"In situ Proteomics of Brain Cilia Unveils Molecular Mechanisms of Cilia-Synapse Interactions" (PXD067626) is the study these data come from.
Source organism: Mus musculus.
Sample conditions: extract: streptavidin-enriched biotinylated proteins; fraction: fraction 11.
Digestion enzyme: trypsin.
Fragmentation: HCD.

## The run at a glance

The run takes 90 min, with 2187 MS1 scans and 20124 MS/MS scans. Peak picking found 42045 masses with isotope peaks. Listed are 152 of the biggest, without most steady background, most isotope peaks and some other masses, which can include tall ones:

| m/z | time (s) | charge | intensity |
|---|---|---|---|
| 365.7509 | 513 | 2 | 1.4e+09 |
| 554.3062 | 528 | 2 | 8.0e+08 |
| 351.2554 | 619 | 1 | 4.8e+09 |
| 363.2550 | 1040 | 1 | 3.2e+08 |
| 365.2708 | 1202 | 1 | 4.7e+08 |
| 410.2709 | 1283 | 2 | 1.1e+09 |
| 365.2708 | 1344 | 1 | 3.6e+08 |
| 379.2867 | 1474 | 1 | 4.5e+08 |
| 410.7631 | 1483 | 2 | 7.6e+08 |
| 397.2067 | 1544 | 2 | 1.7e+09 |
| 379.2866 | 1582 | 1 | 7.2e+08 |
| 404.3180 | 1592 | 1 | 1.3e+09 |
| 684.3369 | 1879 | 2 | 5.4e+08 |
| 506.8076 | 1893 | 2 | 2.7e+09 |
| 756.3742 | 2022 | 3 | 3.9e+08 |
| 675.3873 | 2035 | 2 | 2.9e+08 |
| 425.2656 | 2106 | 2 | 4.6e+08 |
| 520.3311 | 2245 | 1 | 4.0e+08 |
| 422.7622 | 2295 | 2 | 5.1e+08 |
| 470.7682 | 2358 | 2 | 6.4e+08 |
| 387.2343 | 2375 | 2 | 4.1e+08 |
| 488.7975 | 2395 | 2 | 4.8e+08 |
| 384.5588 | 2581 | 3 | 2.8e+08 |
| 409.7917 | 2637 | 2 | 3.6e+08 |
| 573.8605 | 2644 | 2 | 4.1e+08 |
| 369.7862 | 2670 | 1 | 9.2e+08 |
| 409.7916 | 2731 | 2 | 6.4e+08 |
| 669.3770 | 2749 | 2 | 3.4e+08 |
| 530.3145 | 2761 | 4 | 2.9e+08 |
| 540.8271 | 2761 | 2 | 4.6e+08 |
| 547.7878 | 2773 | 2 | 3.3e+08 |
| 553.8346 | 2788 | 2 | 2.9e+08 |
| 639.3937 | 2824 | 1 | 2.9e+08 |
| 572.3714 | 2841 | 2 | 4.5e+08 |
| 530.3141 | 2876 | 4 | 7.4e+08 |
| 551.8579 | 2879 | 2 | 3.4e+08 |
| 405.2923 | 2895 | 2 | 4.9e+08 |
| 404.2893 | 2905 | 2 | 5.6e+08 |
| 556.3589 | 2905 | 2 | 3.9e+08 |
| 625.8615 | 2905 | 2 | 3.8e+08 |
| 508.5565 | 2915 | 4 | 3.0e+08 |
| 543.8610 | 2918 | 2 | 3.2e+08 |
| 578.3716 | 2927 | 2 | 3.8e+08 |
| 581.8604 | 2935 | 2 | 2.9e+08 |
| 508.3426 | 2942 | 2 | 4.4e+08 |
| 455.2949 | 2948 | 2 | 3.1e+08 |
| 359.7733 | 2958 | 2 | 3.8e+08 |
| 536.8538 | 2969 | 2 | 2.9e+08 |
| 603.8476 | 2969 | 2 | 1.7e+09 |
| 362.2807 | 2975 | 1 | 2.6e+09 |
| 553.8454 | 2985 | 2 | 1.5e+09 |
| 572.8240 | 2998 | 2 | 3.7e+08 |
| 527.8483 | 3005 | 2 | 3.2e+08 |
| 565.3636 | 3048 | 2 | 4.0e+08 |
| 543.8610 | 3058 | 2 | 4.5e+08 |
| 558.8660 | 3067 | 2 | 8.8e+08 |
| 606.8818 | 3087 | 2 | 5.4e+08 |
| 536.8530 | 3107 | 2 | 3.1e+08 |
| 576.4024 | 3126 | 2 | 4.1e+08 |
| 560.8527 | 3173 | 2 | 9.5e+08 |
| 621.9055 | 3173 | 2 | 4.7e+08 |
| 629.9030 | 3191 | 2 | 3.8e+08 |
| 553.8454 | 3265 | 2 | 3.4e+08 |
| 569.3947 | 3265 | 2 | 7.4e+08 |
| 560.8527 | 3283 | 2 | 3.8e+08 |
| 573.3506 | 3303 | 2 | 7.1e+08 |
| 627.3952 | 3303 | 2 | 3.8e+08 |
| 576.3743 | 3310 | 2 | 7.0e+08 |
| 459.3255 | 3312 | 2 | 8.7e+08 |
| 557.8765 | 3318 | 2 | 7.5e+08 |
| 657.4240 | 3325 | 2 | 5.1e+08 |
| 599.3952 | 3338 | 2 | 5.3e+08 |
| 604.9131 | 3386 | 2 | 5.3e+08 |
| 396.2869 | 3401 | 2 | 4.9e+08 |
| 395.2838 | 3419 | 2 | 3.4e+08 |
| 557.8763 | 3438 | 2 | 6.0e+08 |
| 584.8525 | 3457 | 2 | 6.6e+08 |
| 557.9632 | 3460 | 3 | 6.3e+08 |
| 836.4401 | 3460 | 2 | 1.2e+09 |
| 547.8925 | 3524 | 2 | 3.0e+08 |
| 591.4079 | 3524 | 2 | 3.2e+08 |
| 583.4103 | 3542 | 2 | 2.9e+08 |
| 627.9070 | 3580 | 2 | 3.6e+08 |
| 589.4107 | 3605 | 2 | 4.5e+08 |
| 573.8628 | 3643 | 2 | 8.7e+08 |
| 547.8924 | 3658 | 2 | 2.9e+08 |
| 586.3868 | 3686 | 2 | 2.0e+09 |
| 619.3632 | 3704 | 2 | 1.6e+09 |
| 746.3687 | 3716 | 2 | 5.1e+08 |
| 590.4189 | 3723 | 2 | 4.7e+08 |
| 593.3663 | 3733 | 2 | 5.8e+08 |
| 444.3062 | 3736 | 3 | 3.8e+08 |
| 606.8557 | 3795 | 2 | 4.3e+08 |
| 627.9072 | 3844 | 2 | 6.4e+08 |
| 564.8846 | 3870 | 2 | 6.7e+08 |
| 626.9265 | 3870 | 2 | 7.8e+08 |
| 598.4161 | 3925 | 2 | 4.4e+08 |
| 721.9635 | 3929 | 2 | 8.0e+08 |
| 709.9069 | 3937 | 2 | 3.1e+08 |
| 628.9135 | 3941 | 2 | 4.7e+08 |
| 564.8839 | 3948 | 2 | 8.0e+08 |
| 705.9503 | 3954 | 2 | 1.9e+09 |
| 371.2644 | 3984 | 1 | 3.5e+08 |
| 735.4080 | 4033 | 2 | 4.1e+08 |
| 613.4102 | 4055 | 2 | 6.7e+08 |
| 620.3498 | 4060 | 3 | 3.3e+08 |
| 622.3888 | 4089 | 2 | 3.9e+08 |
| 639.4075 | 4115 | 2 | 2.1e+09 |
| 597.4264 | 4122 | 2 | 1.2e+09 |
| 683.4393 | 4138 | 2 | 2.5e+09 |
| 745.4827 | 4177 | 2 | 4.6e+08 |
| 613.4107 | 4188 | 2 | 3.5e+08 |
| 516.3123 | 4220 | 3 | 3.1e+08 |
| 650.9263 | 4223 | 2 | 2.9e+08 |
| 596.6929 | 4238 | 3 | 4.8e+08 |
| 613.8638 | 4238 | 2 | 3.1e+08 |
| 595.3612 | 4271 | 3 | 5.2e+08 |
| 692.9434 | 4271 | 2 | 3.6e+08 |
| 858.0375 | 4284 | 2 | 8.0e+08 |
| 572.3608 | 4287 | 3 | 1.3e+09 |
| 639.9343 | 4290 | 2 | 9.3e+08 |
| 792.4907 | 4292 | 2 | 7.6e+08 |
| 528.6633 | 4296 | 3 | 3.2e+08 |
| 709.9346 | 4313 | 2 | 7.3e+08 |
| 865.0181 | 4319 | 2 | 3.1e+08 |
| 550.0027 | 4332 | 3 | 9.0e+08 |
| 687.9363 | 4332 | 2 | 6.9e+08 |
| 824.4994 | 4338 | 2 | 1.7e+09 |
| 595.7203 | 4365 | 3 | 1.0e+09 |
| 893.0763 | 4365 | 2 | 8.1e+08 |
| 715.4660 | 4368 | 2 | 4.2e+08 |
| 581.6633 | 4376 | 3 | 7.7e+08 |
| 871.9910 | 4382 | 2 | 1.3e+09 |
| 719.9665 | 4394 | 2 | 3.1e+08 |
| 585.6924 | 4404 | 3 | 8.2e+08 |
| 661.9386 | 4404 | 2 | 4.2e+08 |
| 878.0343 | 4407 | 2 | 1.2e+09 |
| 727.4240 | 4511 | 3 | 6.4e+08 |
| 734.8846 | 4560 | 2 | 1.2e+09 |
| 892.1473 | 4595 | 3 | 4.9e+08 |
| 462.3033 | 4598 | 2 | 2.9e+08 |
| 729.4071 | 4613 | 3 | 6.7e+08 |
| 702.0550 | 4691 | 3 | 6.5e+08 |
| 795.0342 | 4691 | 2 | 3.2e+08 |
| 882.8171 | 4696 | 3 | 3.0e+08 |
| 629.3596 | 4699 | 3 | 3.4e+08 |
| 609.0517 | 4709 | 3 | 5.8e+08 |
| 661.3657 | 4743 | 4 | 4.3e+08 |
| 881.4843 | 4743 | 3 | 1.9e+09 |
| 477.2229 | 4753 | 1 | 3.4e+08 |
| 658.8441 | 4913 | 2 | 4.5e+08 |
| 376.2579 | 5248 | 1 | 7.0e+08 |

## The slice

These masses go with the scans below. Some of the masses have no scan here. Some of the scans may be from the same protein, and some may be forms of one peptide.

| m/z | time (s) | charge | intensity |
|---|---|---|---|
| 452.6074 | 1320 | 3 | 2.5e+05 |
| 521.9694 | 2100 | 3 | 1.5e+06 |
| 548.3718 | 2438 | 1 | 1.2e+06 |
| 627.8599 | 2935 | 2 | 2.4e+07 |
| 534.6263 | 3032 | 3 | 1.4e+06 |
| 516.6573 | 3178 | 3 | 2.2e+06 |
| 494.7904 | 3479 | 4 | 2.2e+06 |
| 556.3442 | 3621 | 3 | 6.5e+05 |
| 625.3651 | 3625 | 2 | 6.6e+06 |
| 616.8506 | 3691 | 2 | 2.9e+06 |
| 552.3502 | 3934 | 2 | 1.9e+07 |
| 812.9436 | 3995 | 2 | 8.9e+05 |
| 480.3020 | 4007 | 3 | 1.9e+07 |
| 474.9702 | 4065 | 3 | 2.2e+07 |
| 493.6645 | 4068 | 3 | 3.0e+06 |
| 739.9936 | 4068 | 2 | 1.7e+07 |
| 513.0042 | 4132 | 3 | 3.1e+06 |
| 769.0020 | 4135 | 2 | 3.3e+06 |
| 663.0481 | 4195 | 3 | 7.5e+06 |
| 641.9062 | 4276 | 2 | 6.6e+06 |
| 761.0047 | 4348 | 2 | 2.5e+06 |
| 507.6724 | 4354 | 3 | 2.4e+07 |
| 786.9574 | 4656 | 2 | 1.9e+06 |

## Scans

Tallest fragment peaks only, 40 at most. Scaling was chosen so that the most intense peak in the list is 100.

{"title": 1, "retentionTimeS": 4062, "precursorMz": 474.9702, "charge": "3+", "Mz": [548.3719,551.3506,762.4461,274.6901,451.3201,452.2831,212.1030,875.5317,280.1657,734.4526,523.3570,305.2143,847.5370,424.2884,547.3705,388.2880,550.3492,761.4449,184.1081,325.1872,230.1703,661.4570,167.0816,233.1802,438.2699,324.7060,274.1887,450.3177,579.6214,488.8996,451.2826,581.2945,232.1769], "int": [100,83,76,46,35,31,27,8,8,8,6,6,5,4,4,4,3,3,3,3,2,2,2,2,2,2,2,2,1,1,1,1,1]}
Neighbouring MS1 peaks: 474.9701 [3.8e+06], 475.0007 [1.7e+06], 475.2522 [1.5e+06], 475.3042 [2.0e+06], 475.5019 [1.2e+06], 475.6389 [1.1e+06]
Sequences that fit:
* (+304.21)-FVPNLPK(+304.21)	near certain, 98%
From: Dipeptidyl peptidase 3 (Dpp3, Q99KK7)
Matched peaks: 548.3719 -> y2, 551.3506 -> b2, 762.4461 -> b4, 274.6901 -> y2^2+, 451.3201 -> y1, 452.2831 -> b1, 212.1030 -> internal-PN, 875.5317 -> b5, 734.4526 -> a4, 523.3570 -> a2, 305.2143 -> cleaved tag, 847.5370 -> a5, 424.2884 -> a1, 184.1081 -> internal-PN-28, 325.1872 -> internal-PNL, 661.4570 -> y3

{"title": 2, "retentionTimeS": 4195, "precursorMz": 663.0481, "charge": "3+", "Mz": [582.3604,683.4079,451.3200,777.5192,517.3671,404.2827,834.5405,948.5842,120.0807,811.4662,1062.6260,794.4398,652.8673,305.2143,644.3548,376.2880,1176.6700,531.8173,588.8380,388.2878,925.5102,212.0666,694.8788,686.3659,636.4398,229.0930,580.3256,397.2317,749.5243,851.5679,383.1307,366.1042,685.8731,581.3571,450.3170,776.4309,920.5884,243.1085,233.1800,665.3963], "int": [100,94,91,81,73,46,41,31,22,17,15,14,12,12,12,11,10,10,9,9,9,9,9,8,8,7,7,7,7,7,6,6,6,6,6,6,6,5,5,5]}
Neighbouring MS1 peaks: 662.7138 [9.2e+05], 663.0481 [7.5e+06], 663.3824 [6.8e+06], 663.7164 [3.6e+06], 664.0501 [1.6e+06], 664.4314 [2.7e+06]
Sequences that fit:
* (+304.21)-VIFLGNNNQTMK(+304.21)	near certain, 99%
From: Dedicator of cytokinesis protein 4 (Dock4, P59764)
Matched peaks: 582.3604 -> y2, 683.4079 -> y3, 451.3200 -> y1, 777.5192 -> b4, 517.3671 -> b2, 404.2827 -> b1, 834.5405 -> b5, 948.5842 -> b6, 120.0807 -> imm(F), 811.4662 -> y4, 1062.6260 -> b7, 794.4398 -> y4-17, 305.2143 -> cleaved tag, 376.2880 -> a1, 1176.6700 -> b8, 925.5102 -> y5, 636.4398 -> a3, 229.0930 -> internal-NN, 397.2317 -> y4-18^2+, 749.5243 -> a4, 920.5884 -> a6, 243.1085 -> internal-NQ, 665.3963 -> y3-18

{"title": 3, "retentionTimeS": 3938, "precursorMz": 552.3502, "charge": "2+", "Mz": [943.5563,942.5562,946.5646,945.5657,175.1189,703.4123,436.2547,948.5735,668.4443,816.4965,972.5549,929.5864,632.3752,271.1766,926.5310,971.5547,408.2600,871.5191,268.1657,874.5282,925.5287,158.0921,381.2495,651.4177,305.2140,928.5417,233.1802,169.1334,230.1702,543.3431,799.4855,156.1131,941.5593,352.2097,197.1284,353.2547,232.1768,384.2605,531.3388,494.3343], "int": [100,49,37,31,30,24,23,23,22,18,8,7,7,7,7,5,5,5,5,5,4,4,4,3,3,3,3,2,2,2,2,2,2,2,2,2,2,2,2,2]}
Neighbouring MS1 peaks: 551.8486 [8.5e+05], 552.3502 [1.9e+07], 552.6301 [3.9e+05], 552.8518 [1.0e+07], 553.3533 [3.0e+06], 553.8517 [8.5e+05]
Sequences that fit:
* (+304.21)-MPVALLR	very likely, 95%
From: Anaphase-promoting complex subunit 2 (Anapc2, Q8BZQ7)
Matched peaks: 175.1189 -> y1, 703.4123 -> b4, 436.2547 -> b1, 668.4443 -> y6, 816.4965 -> b5, 929.5864 -> b6, 632.3752 -> b3, 271.1766 -> y2-17, 408.2600 -> a1, 268.1657 -> internal-PVA, 158.0921 -> y1-17, 381.2495 -> internal-PVAL, 651.4177 -> y6-17, 305.2140 -> cleaved tag, 543.3431 -> prec-18^2+, 384.2605 -> y3-17, 494.3343 -> internal-PVALL

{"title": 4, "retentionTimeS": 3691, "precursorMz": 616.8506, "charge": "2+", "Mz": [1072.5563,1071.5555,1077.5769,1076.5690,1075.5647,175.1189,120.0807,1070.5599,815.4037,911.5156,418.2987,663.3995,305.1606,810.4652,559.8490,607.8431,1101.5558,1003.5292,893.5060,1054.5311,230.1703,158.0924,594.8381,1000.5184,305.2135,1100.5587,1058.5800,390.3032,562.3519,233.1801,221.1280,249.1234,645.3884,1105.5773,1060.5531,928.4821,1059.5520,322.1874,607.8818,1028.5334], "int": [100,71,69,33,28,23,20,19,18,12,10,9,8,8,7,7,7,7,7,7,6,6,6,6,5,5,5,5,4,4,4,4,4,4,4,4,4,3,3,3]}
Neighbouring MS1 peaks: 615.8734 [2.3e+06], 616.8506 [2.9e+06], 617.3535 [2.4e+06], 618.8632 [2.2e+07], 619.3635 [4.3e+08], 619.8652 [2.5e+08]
Sequences that fit:
* (+304.21)-LGSTFTFR	near certain, 99%
From: Kinesin-like protein KIF1A (Kif1a, P33173)
Matched peaks: 175.1189 -> y1, 120.0807 -> imm(F), 815.4037 -> y7, 911.5156 -> b6, 418.2987 -> b1, 663.3995 -> b4, 305.1606 -> y2-17, 810.4652 -> b5, 607.8431 -> prec-18^2+, 893.5060 -> b6-18, 158.0924 -> y1-17, 305.2135 -> cleaved tag, 1058.5800 -> b7, 390.3032 -> a1, 562.3519 -> b3, 645.3884 -> b4-18, 322.1874 -> y2

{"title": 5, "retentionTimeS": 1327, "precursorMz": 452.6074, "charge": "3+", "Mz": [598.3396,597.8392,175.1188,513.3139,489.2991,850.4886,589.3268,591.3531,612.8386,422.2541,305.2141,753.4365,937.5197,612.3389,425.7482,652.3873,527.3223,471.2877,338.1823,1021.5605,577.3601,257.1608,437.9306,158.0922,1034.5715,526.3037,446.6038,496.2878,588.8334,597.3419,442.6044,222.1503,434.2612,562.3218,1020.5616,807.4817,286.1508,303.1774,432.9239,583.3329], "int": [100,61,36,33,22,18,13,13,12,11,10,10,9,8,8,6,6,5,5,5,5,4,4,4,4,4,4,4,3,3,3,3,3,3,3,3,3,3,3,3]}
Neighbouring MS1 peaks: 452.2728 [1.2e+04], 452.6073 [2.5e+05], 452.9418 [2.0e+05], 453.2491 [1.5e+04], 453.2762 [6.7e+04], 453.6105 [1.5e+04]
Sequences that fit:
* (+304.21)-PSPTRPLQR	near certain, 99%
From: DENN domain-containing protein 4B (Dennd4b, Q3U1Y4)
Matched peaks: 175.1188 -> y1, 513.3139 -> y4, 489.2991 -> b2, 850.4886 -> y7-17, 591.3531 -> b8^2+, 422.2541 -> b5^2+, 305.2141 -> cleaved tag, 753.4365 -> y6-17, 937.5197 -> y8-17, 425.7482 -> y7-17^2+, 652.3873 -> y5-17, 527.3223 -> b7^2+, 471.2877 -> b2-18, 257.1608 -> y4^2+, 158.0922 -> y1-17, 446.6038 -> prec-18^3+, 496.2878 -> y4-17, 434.2612 -> y7^2+, 286.1508 -> y2-17, 303.1774 -> y2

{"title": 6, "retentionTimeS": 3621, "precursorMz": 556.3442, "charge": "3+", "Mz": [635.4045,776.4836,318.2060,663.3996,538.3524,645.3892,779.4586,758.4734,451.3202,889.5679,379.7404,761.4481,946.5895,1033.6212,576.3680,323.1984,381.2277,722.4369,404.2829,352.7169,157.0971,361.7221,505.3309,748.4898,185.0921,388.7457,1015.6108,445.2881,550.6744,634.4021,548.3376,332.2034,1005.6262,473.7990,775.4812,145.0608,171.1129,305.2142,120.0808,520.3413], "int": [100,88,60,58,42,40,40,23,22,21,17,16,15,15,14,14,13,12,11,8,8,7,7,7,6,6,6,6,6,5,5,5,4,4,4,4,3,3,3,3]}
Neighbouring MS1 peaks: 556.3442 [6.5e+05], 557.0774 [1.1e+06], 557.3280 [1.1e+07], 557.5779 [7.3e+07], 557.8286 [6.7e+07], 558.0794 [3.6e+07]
Sequences that fit: no peptide assigned

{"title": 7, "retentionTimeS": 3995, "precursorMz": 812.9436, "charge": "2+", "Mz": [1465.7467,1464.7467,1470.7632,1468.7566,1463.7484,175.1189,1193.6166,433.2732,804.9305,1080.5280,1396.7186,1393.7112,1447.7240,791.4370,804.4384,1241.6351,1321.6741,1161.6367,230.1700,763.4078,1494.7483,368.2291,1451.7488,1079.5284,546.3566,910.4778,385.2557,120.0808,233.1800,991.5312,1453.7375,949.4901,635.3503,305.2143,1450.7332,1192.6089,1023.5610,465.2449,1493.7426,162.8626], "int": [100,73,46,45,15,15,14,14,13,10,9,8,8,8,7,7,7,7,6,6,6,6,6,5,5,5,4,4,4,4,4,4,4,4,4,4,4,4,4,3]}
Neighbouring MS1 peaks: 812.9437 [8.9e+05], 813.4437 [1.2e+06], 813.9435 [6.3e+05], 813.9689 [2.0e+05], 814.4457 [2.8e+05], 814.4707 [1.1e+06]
Sequences that fit:
* (+304.21)-QIMNTSFNPLR	very likely, 90%
From: Lipase maturation factor 1 (Lmf1, Q3U3R4)
Matched peaks: 175.1189 -> y1, 433.2732 -> b1, 791.4370 -> b4, 368.2291 -> y3-17, 1079.5284 -> y9, 546.3566 -> b2, 385.2557 -> y3, 120.0808 -> imm(F), 305.2143 -> cleaved tag, 1192.6089 -> y10

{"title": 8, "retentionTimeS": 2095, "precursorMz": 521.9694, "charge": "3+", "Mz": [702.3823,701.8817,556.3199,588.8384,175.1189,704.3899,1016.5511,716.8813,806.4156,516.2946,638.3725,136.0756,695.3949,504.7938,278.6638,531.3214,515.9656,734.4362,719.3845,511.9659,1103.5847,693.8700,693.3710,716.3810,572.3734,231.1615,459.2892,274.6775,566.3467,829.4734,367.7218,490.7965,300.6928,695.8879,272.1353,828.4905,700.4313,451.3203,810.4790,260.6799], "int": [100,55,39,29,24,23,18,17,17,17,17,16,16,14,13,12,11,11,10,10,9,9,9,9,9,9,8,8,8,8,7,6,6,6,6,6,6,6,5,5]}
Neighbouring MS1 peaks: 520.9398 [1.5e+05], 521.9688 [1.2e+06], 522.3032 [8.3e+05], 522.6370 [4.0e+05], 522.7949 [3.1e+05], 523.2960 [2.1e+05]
Sequences that fit:
* (+304.21)-RSPLSYPAVNR	near certain, 99%
From: Dedicator of cytokinesis protein 4 (Dock4, P59764)
Matched peaks: 556.3199 -> y5, 588.8384 -> b8^2+, 175.1189 -> y1, 1016.5511 -> y9, 806.4156 -> y7, 516.2946 -> prec-17^3+, 638.3725 -> b9^2+, 136.0756 -> imm(Y), 695.3949 -> b10^2+, 504.7938 -> b6^2+, 278.6638 -> y5^2+, 531.3214 -> b2-17, 515.9656 -> prec-18^3+, 719.3845 -> y6, 1103.5847 -> y10, 231.1615 -> b1^2+, 274.6775 -> b2^2+, 272.1353 -> y2-17, 828.4905 -> b5-17

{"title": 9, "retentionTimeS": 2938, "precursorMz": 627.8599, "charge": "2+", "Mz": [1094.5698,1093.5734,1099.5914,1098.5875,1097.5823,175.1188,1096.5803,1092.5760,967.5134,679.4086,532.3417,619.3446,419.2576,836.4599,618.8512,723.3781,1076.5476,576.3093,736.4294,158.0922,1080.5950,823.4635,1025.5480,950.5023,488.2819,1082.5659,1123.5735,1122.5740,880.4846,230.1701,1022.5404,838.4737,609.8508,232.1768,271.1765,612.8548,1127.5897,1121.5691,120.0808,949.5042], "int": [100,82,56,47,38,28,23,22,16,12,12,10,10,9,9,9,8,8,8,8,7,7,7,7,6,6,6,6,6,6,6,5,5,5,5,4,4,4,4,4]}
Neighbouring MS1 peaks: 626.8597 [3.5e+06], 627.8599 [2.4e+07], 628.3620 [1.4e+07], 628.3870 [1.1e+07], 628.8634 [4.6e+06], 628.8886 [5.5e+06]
Sequences that fit:
* (+304.21)-NLFGSGSLR	near certain, 99%
From: Kinesin-like protein KIF1A (Kif1a, P33173)
Matched peaks: 175.1188 -> y1, 967.5134 -> b7, 679.4086 -> b3, 532.3417 -> b2, 619.3446 -> prec-17^2+, 419.2576 -> b1, 836.4599 -> y8, 618.8512 -> prec-18^2+, 723.3781 -> y7, 576.3093 -> y6, 736.4294 -> b4, 158.0922 -> y1-17, 1080.5950 -> b8, 823.4635 -> b5, 880.4846 -> b6, 271.1765 -> y2-17, 120.0808 -> imm(F), 949.5042 -> b7-18

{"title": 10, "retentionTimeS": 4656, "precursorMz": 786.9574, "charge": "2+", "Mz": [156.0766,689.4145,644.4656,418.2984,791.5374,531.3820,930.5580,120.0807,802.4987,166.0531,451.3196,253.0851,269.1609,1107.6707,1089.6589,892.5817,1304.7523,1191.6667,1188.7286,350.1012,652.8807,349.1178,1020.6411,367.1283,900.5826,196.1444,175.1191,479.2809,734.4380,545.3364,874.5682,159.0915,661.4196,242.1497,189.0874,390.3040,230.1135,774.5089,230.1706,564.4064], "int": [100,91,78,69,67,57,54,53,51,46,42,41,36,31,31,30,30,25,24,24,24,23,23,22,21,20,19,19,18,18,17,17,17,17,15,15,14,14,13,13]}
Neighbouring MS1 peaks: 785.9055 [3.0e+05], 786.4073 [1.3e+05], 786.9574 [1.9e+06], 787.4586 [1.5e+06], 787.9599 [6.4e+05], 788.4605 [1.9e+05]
Sequences that fit:
* (+304.21)-SSPLIQFNLLH	near certain, 99%
From: AP-2 complex subunit alpha-2 (Ap2a2, P17427)
Matched peaks: 156.0766 -> y1, 689.4145 -> b4, 930.5580 -> b6, 120.0807 -> imm(F), 802.4987 -> b5, 269.1609 -> y2, 1304.7523 -> b9, 1191.6667 -> b8, 479.2809 -> b2, 661.4196 -> a4, 774.5089 -> a5

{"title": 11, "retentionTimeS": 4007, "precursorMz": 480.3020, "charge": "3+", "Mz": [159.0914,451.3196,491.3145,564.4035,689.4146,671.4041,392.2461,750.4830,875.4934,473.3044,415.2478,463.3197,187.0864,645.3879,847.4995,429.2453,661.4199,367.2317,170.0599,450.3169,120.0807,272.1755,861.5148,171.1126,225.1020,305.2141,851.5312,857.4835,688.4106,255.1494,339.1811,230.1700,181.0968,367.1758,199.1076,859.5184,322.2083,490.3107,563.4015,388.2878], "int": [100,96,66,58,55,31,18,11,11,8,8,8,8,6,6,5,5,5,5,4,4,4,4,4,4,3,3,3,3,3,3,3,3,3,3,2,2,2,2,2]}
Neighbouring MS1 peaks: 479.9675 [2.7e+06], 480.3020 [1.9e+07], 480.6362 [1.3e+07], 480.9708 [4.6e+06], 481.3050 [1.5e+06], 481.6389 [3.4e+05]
Sequences that fit:
* (+304.21)-SVPTWLK(+304.21)	near certain, 99%
From: Small ribosomal subunit protein uS15 (Rps13, P62301)
Matched peaks: 159.0914 -> imm(W), 451.3196 -> y1, 491.3145 -> b2, 564.4035 -> y2, 689.4146 -> b4, 671.4041 -> b4-18, 392.2461 -> b1, 750.4830 -> y3, 875.4934 -> b5, 473.3044 -> b2-18, 463.3197 -> a2, 847.4995 -> a5, 661.4199 -> a4, 367.2317 -> y3-17^2+, 171.1126 -> internal-PT-28, 305.2141 -> cleaved tag, 851.5312 -> y4, 857.4835 -> b5-18, 181.0968 -> internal-PT-18, 199.1076 -> internal-PT

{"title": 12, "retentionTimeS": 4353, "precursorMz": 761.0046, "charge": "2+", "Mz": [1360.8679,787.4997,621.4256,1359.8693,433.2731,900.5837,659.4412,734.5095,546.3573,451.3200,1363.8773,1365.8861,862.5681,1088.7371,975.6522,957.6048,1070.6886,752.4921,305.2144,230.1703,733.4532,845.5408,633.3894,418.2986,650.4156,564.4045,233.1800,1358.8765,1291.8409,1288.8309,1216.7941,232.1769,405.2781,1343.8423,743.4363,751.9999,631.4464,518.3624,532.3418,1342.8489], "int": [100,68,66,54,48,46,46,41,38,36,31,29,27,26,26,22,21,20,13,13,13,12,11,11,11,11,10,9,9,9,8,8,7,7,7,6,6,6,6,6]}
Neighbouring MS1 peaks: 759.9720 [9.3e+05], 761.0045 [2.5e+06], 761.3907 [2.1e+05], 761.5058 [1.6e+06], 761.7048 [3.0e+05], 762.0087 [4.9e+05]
Sequences that fit:
* (+304.21)-QLLQIGLK(+304.21)	near certain, 99%
From: AP-2 complex subunit alpha-2 (Ap2a2, P17427)
Matched peaks: 787.4997 -> b4, 621.4256 -> y3, 433.2731 -> b1, 900.5837 -> b5, 659.4412 -> b3, 734.5095 -> y4, 546.3573 -> b2, 451.3200 -> y1, 862.5681 -> y5, 1088.7371 -> y7, 975.6522 -> y6, 957.6048 -> b6, 1070.6886 -> b7, 752.4921 -> prec-17^2+, 305.2144 -> cleaved tag, 845.5408 -> y5-17, 564.4045 -> y2, 405.2781 -> a1, 751.9999 -> prec-18^2+, 631.4464 -> a3, 518.3624 -> a2

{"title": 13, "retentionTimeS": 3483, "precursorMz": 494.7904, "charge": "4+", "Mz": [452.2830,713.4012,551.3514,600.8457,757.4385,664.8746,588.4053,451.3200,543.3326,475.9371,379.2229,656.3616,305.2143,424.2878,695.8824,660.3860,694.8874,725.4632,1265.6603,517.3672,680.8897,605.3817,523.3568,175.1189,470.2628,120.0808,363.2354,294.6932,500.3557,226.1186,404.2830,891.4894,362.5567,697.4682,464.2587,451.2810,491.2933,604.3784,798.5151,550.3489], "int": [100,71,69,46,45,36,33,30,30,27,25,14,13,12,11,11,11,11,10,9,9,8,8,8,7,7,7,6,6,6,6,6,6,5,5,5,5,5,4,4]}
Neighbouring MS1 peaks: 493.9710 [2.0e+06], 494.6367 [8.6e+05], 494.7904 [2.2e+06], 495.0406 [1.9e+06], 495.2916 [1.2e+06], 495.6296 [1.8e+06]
Sequences that fit:
* (+304.21)-FVPQDMRPLHK(+304.21)	near certain, 99%
From: Dedicator of cytokinesis protein 4 (Dock4, P59764)
Matched peaks: 452.2830 -> b1, 713.4012 -> y9^2+, 551.3514 -> b2, 600.8457 -> y7^2+, 664.8746 -> y8^2+, 451.3200 -> y1, 543.3326 -> y6^2+, 475.9371 -> y9^3+, 656.3616 -> y8-17^2+, 305.2143 -> cleaved tag, 424.2878 -> a1, 694.8874 -> b9^2+, 523.3568 -> a2, 120.0808 -> imm(F), 294.6932 -> y2^2+, 226.1186 -> internal-PQ, 891.4894 -> b5, 362.5567 -> y6^3+, 798.5151 -> y4

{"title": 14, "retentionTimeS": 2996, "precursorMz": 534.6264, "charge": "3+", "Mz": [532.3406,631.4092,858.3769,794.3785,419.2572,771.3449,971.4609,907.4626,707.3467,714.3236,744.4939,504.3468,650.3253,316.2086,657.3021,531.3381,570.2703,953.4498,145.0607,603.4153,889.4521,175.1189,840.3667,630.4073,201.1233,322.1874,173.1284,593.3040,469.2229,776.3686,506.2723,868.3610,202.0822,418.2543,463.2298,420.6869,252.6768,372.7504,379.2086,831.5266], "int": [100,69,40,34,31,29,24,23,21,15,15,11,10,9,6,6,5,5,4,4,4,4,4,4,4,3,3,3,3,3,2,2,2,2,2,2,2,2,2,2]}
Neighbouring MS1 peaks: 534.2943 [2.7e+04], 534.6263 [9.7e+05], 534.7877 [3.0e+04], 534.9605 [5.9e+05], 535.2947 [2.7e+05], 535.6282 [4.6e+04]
Sequences that fit:
* (+304.21)-NIVLSGGSTM(+15.99)FR	near certain, 99%
From: Actin-related protein 3 (Actr3, Q99JY9)
Matched peaks: 532.3406 -> b2, 631.4092 -> b3, 858.3769 -> y8, 794.3785 -> y8-64, 419.2572 -> b1, 771.3449 -> y7, 971.4609 -> y9, 907.4626 -> y9-64, 707.3467 -> y7-64, 714.3236 -> y6, 744.4939 -> b4, 504.3468 -> a2, 650.3253 -> y6-64, 657.3021 -> y5, 570.2703 -> y4, 953.4498 -> y9-18, 145.0607 -> internal-SG, 603.4153 -> a3, 175.1189 -> y1, 840.3667 -> y8-18, 201.1233 -> internal-LS, 322.1874 -> y2, 173.1284 -> internal-LS-28, 593.3040 -> y5-64, 469.2229 -> y3, 506.2723 -> y4-64, 202.0822 -> internal-SGG, 420.6869 -> y8-18^2+, 831.5266 -> b5

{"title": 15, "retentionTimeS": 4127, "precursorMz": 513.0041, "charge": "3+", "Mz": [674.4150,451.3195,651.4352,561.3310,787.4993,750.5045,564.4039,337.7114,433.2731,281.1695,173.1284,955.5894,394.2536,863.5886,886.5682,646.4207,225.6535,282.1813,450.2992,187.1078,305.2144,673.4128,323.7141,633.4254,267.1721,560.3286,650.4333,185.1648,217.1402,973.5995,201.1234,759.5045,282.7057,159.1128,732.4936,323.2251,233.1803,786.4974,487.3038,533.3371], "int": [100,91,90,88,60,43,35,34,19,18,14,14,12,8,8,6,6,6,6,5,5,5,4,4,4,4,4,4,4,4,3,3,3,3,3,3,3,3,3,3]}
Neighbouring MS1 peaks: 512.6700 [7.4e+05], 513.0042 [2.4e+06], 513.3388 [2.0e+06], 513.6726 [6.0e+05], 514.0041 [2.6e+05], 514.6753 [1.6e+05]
Sequences that fit:
* (+304.21)-QQLLVSLK(+304.21)	near certain, 99%
From: Anaphase-promoting complex subunit 2 (Anapc2, Q8BZQ7)
Matched peaks: 674.4150 -> b3, 451.3195 -> y1, 651.4352 -> y3, 561.3310 -> b2, 787.4993 -> b4, 750.5045 -> y4, 564.4039 -> y2, 433.2731 -> b1, 173.1284 -> internal-SL-28, 955.5894 -> b6-18, 863.5886 -> y5, 886.5682 -> b5, 646.4207 -> a3, 187.1078 -> internal-VS, 305.2144 -> cleaved tag, 633.4254 -> y3-18, 973.5995 -> b6, 201.1234 -> internal-SL, 759.5045 -> a4, 282.7057 -> y2^2+, 159.1128 -> internal-VS-28, 732.4936 -> y4-18, 533.3371 -> a2

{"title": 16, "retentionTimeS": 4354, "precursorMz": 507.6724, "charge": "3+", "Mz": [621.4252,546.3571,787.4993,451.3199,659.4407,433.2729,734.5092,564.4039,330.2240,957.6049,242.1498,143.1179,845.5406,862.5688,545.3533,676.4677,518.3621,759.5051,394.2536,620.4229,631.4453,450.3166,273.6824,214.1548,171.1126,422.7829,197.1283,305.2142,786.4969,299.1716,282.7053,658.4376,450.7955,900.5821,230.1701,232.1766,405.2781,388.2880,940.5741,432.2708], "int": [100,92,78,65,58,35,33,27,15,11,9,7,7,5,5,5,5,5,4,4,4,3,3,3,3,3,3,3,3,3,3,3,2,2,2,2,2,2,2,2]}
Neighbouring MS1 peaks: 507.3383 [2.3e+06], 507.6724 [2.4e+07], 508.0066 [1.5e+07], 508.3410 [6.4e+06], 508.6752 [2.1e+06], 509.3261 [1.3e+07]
Same neutral mass as scan 12, at another charge and at about the same time. Shared peaks include that scan's b4, b5, b6, y1, y2, y3, y4 and y5.
Sequences that fit:
* (+304.21)-QLLQIGLK(+304.21)	near certain, 99%
From: AP-2 complex subunit alpha-2 (Ap2a2, P17427)
Matched peaks: 621.4252 -> y3, 546.3571 -> b2, 787.4993 -> b4, 451.3199 -> y1, 659.4407 -> b3, 433.2729 -> b1, 734.5092 -> y4, 564.4039 -> y2, 957.6049 -> b6, 242.1498 -> internal-LQ, 143.1179 -> internal-IG-28, 845.5406 -> y5-17, 862.5688 -> y5, 518.3621 -> a2, 759.5051 -> a4, 631.4453 -> a3, 214.1548 -> internal-LQ-28, 171.1126 -> internal-IG, 305.2142 -> cleaved tag, 299.1716 -> internal-QIG, 282.7053 -> y2^2+, 900.5821 -> b5, 405.2781 -> a1, 940.5741 -> b6-17

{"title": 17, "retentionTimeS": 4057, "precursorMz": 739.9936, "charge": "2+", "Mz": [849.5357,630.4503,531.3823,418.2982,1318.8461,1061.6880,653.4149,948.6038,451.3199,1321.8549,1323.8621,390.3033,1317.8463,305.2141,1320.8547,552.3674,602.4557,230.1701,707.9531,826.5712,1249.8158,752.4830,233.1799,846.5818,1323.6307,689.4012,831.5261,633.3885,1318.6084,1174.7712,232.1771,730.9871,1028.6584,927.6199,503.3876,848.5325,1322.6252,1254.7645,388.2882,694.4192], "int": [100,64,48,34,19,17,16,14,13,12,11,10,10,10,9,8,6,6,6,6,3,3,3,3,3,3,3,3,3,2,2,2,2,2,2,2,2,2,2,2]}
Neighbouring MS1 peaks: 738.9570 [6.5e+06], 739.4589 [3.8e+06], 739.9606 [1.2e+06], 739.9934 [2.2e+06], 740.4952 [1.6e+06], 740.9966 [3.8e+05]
Sequences that fit:
* (+304.21)-ILVPVTTK(+304.21)	near certain, 99%
From: Chaperone Ric-8B (Ric8b, Q80XE1)
Matched peaks: 849.5357 -> y5, 630.4503 -> b3, 531.3823 -> b2, 418.2982 -> b1, 1061.6880 -> y7, 653.4149 -> y3, 948.6038 -> y6, 451.3199 -> y1, 390.3033 -> a1, 305.2141 -> cleaved tag, 552.3674 -> y2, 602.4557 -> a3, 826.5712 -> b5, 752.4830 -> y4, 831.5261 -> y5-18, 730.9871 -> prec-18^2+, 1028.6584 -> b7, 927.6199 -> b6, 503.3876 -> a2

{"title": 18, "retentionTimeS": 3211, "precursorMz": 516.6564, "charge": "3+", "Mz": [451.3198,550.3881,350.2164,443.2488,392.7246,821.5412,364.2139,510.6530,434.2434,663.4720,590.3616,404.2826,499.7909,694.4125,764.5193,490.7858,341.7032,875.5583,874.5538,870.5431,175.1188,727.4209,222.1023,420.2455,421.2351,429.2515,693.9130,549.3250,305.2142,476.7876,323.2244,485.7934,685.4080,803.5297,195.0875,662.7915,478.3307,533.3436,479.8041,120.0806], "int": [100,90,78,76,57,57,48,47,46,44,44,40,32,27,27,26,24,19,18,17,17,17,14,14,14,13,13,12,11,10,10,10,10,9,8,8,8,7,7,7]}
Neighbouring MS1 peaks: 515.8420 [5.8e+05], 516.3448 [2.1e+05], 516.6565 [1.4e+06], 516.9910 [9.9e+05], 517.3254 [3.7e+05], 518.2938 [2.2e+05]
Sequences that fit:
* (+304.21)-VWHGTLVK(+304.21)	near certain, 99%
From: FAST kinase domain-containing protein 4 (Tbrg4, Q91YM4)
Matched peaks: 451.3198 -> y1, 550.3881 -> y2, 443.2488 -> b5^2+, 392.7246 -> b4^2+, 821.5412 -> y5, 364.2139 -> b3^2+, 510.6530 -> prec-18^3+, 434.2434 -> b5-18^2+, 663.4720 -> y3, 590.3616 -> b2, 404.2826 -> b1, 499.7909 -> b6^2+, 764.5193 -> y4, 490.7858 -> b6-18^2+, 727.4209 -> b3, 549.3250 -> b7^2+, 305.2142 -> cleaved tag, 803.5297 -> y5-18, 195.0875 -> internal-HG, 479.8041 -> y6^2+

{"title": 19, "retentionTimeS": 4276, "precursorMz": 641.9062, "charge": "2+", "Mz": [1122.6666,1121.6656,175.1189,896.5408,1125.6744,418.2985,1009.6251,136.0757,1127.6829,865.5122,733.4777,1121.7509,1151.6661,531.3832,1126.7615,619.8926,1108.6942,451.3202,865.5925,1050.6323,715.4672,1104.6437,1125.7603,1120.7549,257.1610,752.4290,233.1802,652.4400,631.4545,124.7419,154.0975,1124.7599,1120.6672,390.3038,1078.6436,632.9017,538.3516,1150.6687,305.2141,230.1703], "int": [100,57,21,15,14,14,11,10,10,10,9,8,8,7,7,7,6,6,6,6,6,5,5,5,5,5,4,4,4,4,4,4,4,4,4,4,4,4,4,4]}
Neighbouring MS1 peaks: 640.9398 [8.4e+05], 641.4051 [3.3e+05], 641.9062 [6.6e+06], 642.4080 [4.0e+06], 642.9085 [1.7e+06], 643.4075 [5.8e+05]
Sequences that fit:
* (+304.21)-LLTTYIVR	near certain, 99%
From: E3 ubiquitin-protein ligase UBR4 (Ubr4, A2AN08)
Matched peaks: 175.1189 -> y1, 896.5408 -> b5, 418.2985 -> b1, 1009.6251 -> b6, 136.0757 -> imm(Y), 865.5122 -> y7, 733.4777 -> b4, 531.3832 -> b2, 1108.6942 -> b7, 715.4672 -> b4-18, 257.1610 -> y2-17, 752.4290 -> y6, 390.3038 -> a1, 632.9017 -> prec-18^2+, 305.2141 -> cleaved tag

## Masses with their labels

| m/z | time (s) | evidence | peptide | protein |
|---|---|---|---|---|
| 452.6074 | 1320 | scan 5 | (+304.21)-PSPTRPLQR | Dennd4b |
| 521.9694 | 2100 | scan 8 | (+304.21)-RSPLSYPAVNR | Dock4 |
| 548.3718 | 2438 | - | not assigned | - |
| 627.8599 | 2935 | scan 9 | (+304.21)-NLFGSGSLR | Kif1a |
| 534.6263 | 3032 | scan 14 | (+304.21)-NIVLSGGSTM(+15.99)FR | Actr3 |
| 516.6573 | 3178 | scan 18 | (+304.21)-VWHGTLVK(+304.21) | Tbrg4 |
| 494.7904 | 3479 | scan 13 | (+304.21)-FVPQDMRPLHK(+304.21) | Dock4 |
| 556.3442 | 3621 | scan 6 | not assigned | - |
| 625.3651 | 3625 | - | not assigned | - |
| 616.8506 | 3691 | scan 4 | (+304.21)-LGSTFTFR | Kif1a |
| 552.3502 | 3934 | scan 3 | (+304.21)-MPVALLR | Anapc2 |
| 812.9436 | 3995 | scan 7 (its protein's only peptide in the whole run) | (+304.21)-QIMNTSFNPLR | Lmf1 (rests on one peptide) |
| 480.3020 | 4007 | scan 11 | (+304.21)-SVPTWLK(+304.21) | Rps13 |
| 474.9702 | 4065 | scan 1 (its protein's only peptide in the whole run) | (+304.21)-FVPNLPK(+304.21) | Dpp3 (rests on one peptide) |
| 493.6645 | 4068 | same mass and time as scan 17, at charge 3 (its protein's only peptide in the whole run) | (+304.21)-ILVPVTTK(+304.21) | Ric8b (rests on one peptide) |
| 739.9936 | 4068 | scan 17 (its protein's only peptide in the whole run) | (+304.21)-ILVPVTTK(+304.21) | Ric8b (rests on one peptide) |
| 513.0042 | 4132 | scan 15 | (+304.21)-QQLLVSLK(+304.21) | Anapc2 |
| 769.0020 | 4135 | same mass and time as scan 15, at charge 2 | (+304.21)-QQLLVSLK(+304.21) | Anapc2 |
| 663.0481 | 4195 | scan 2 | (+304.21)-VIFLGNNNQTMK(+304.21) | Dock4 |
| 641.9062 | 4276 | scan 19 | (+304.21)-LLTTYIVR | Ubr4 |
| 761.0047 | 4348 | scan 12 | (+304.21)-QLLQIGLK(+304.21) | Ap2a2 |
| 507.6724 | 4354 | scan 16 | (+304.21)-QLLQIGLK(+304.21) | Ap2a2 |
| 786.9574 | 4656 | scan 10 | (+304.21)-SSPLIQFNLLH | Ap2a2 |

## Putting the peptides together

- Scans 2, 8 and 13: 3 peptides of Dedicator of cytokinesis protein 4 (Dock4, P59764). These scans cover residues 550-561, 1573-1583 and 1639-1649 of its 1978 residues.
- Scans 3 and 15: 2 peptides of Anaphase-promoting complex subunit 2 (Anapc2, Q8BZQ7). These scans cover residues 387-394 and 702-708 of its 837 residues.
- Scans 4 and 9: 2 peptides of Kinesin-like protein KIF1A (Kif1a, P33173). These scans cover residues 995-1002 and 1311-1319 of its 1695 residues.
- Scans 10, 12 and 16: 2 peptides of AP-2 complex subunit alpha-2 (Ap2a2, P17427). These scans cover residues 516-526 and 720-727 of its 938 residues.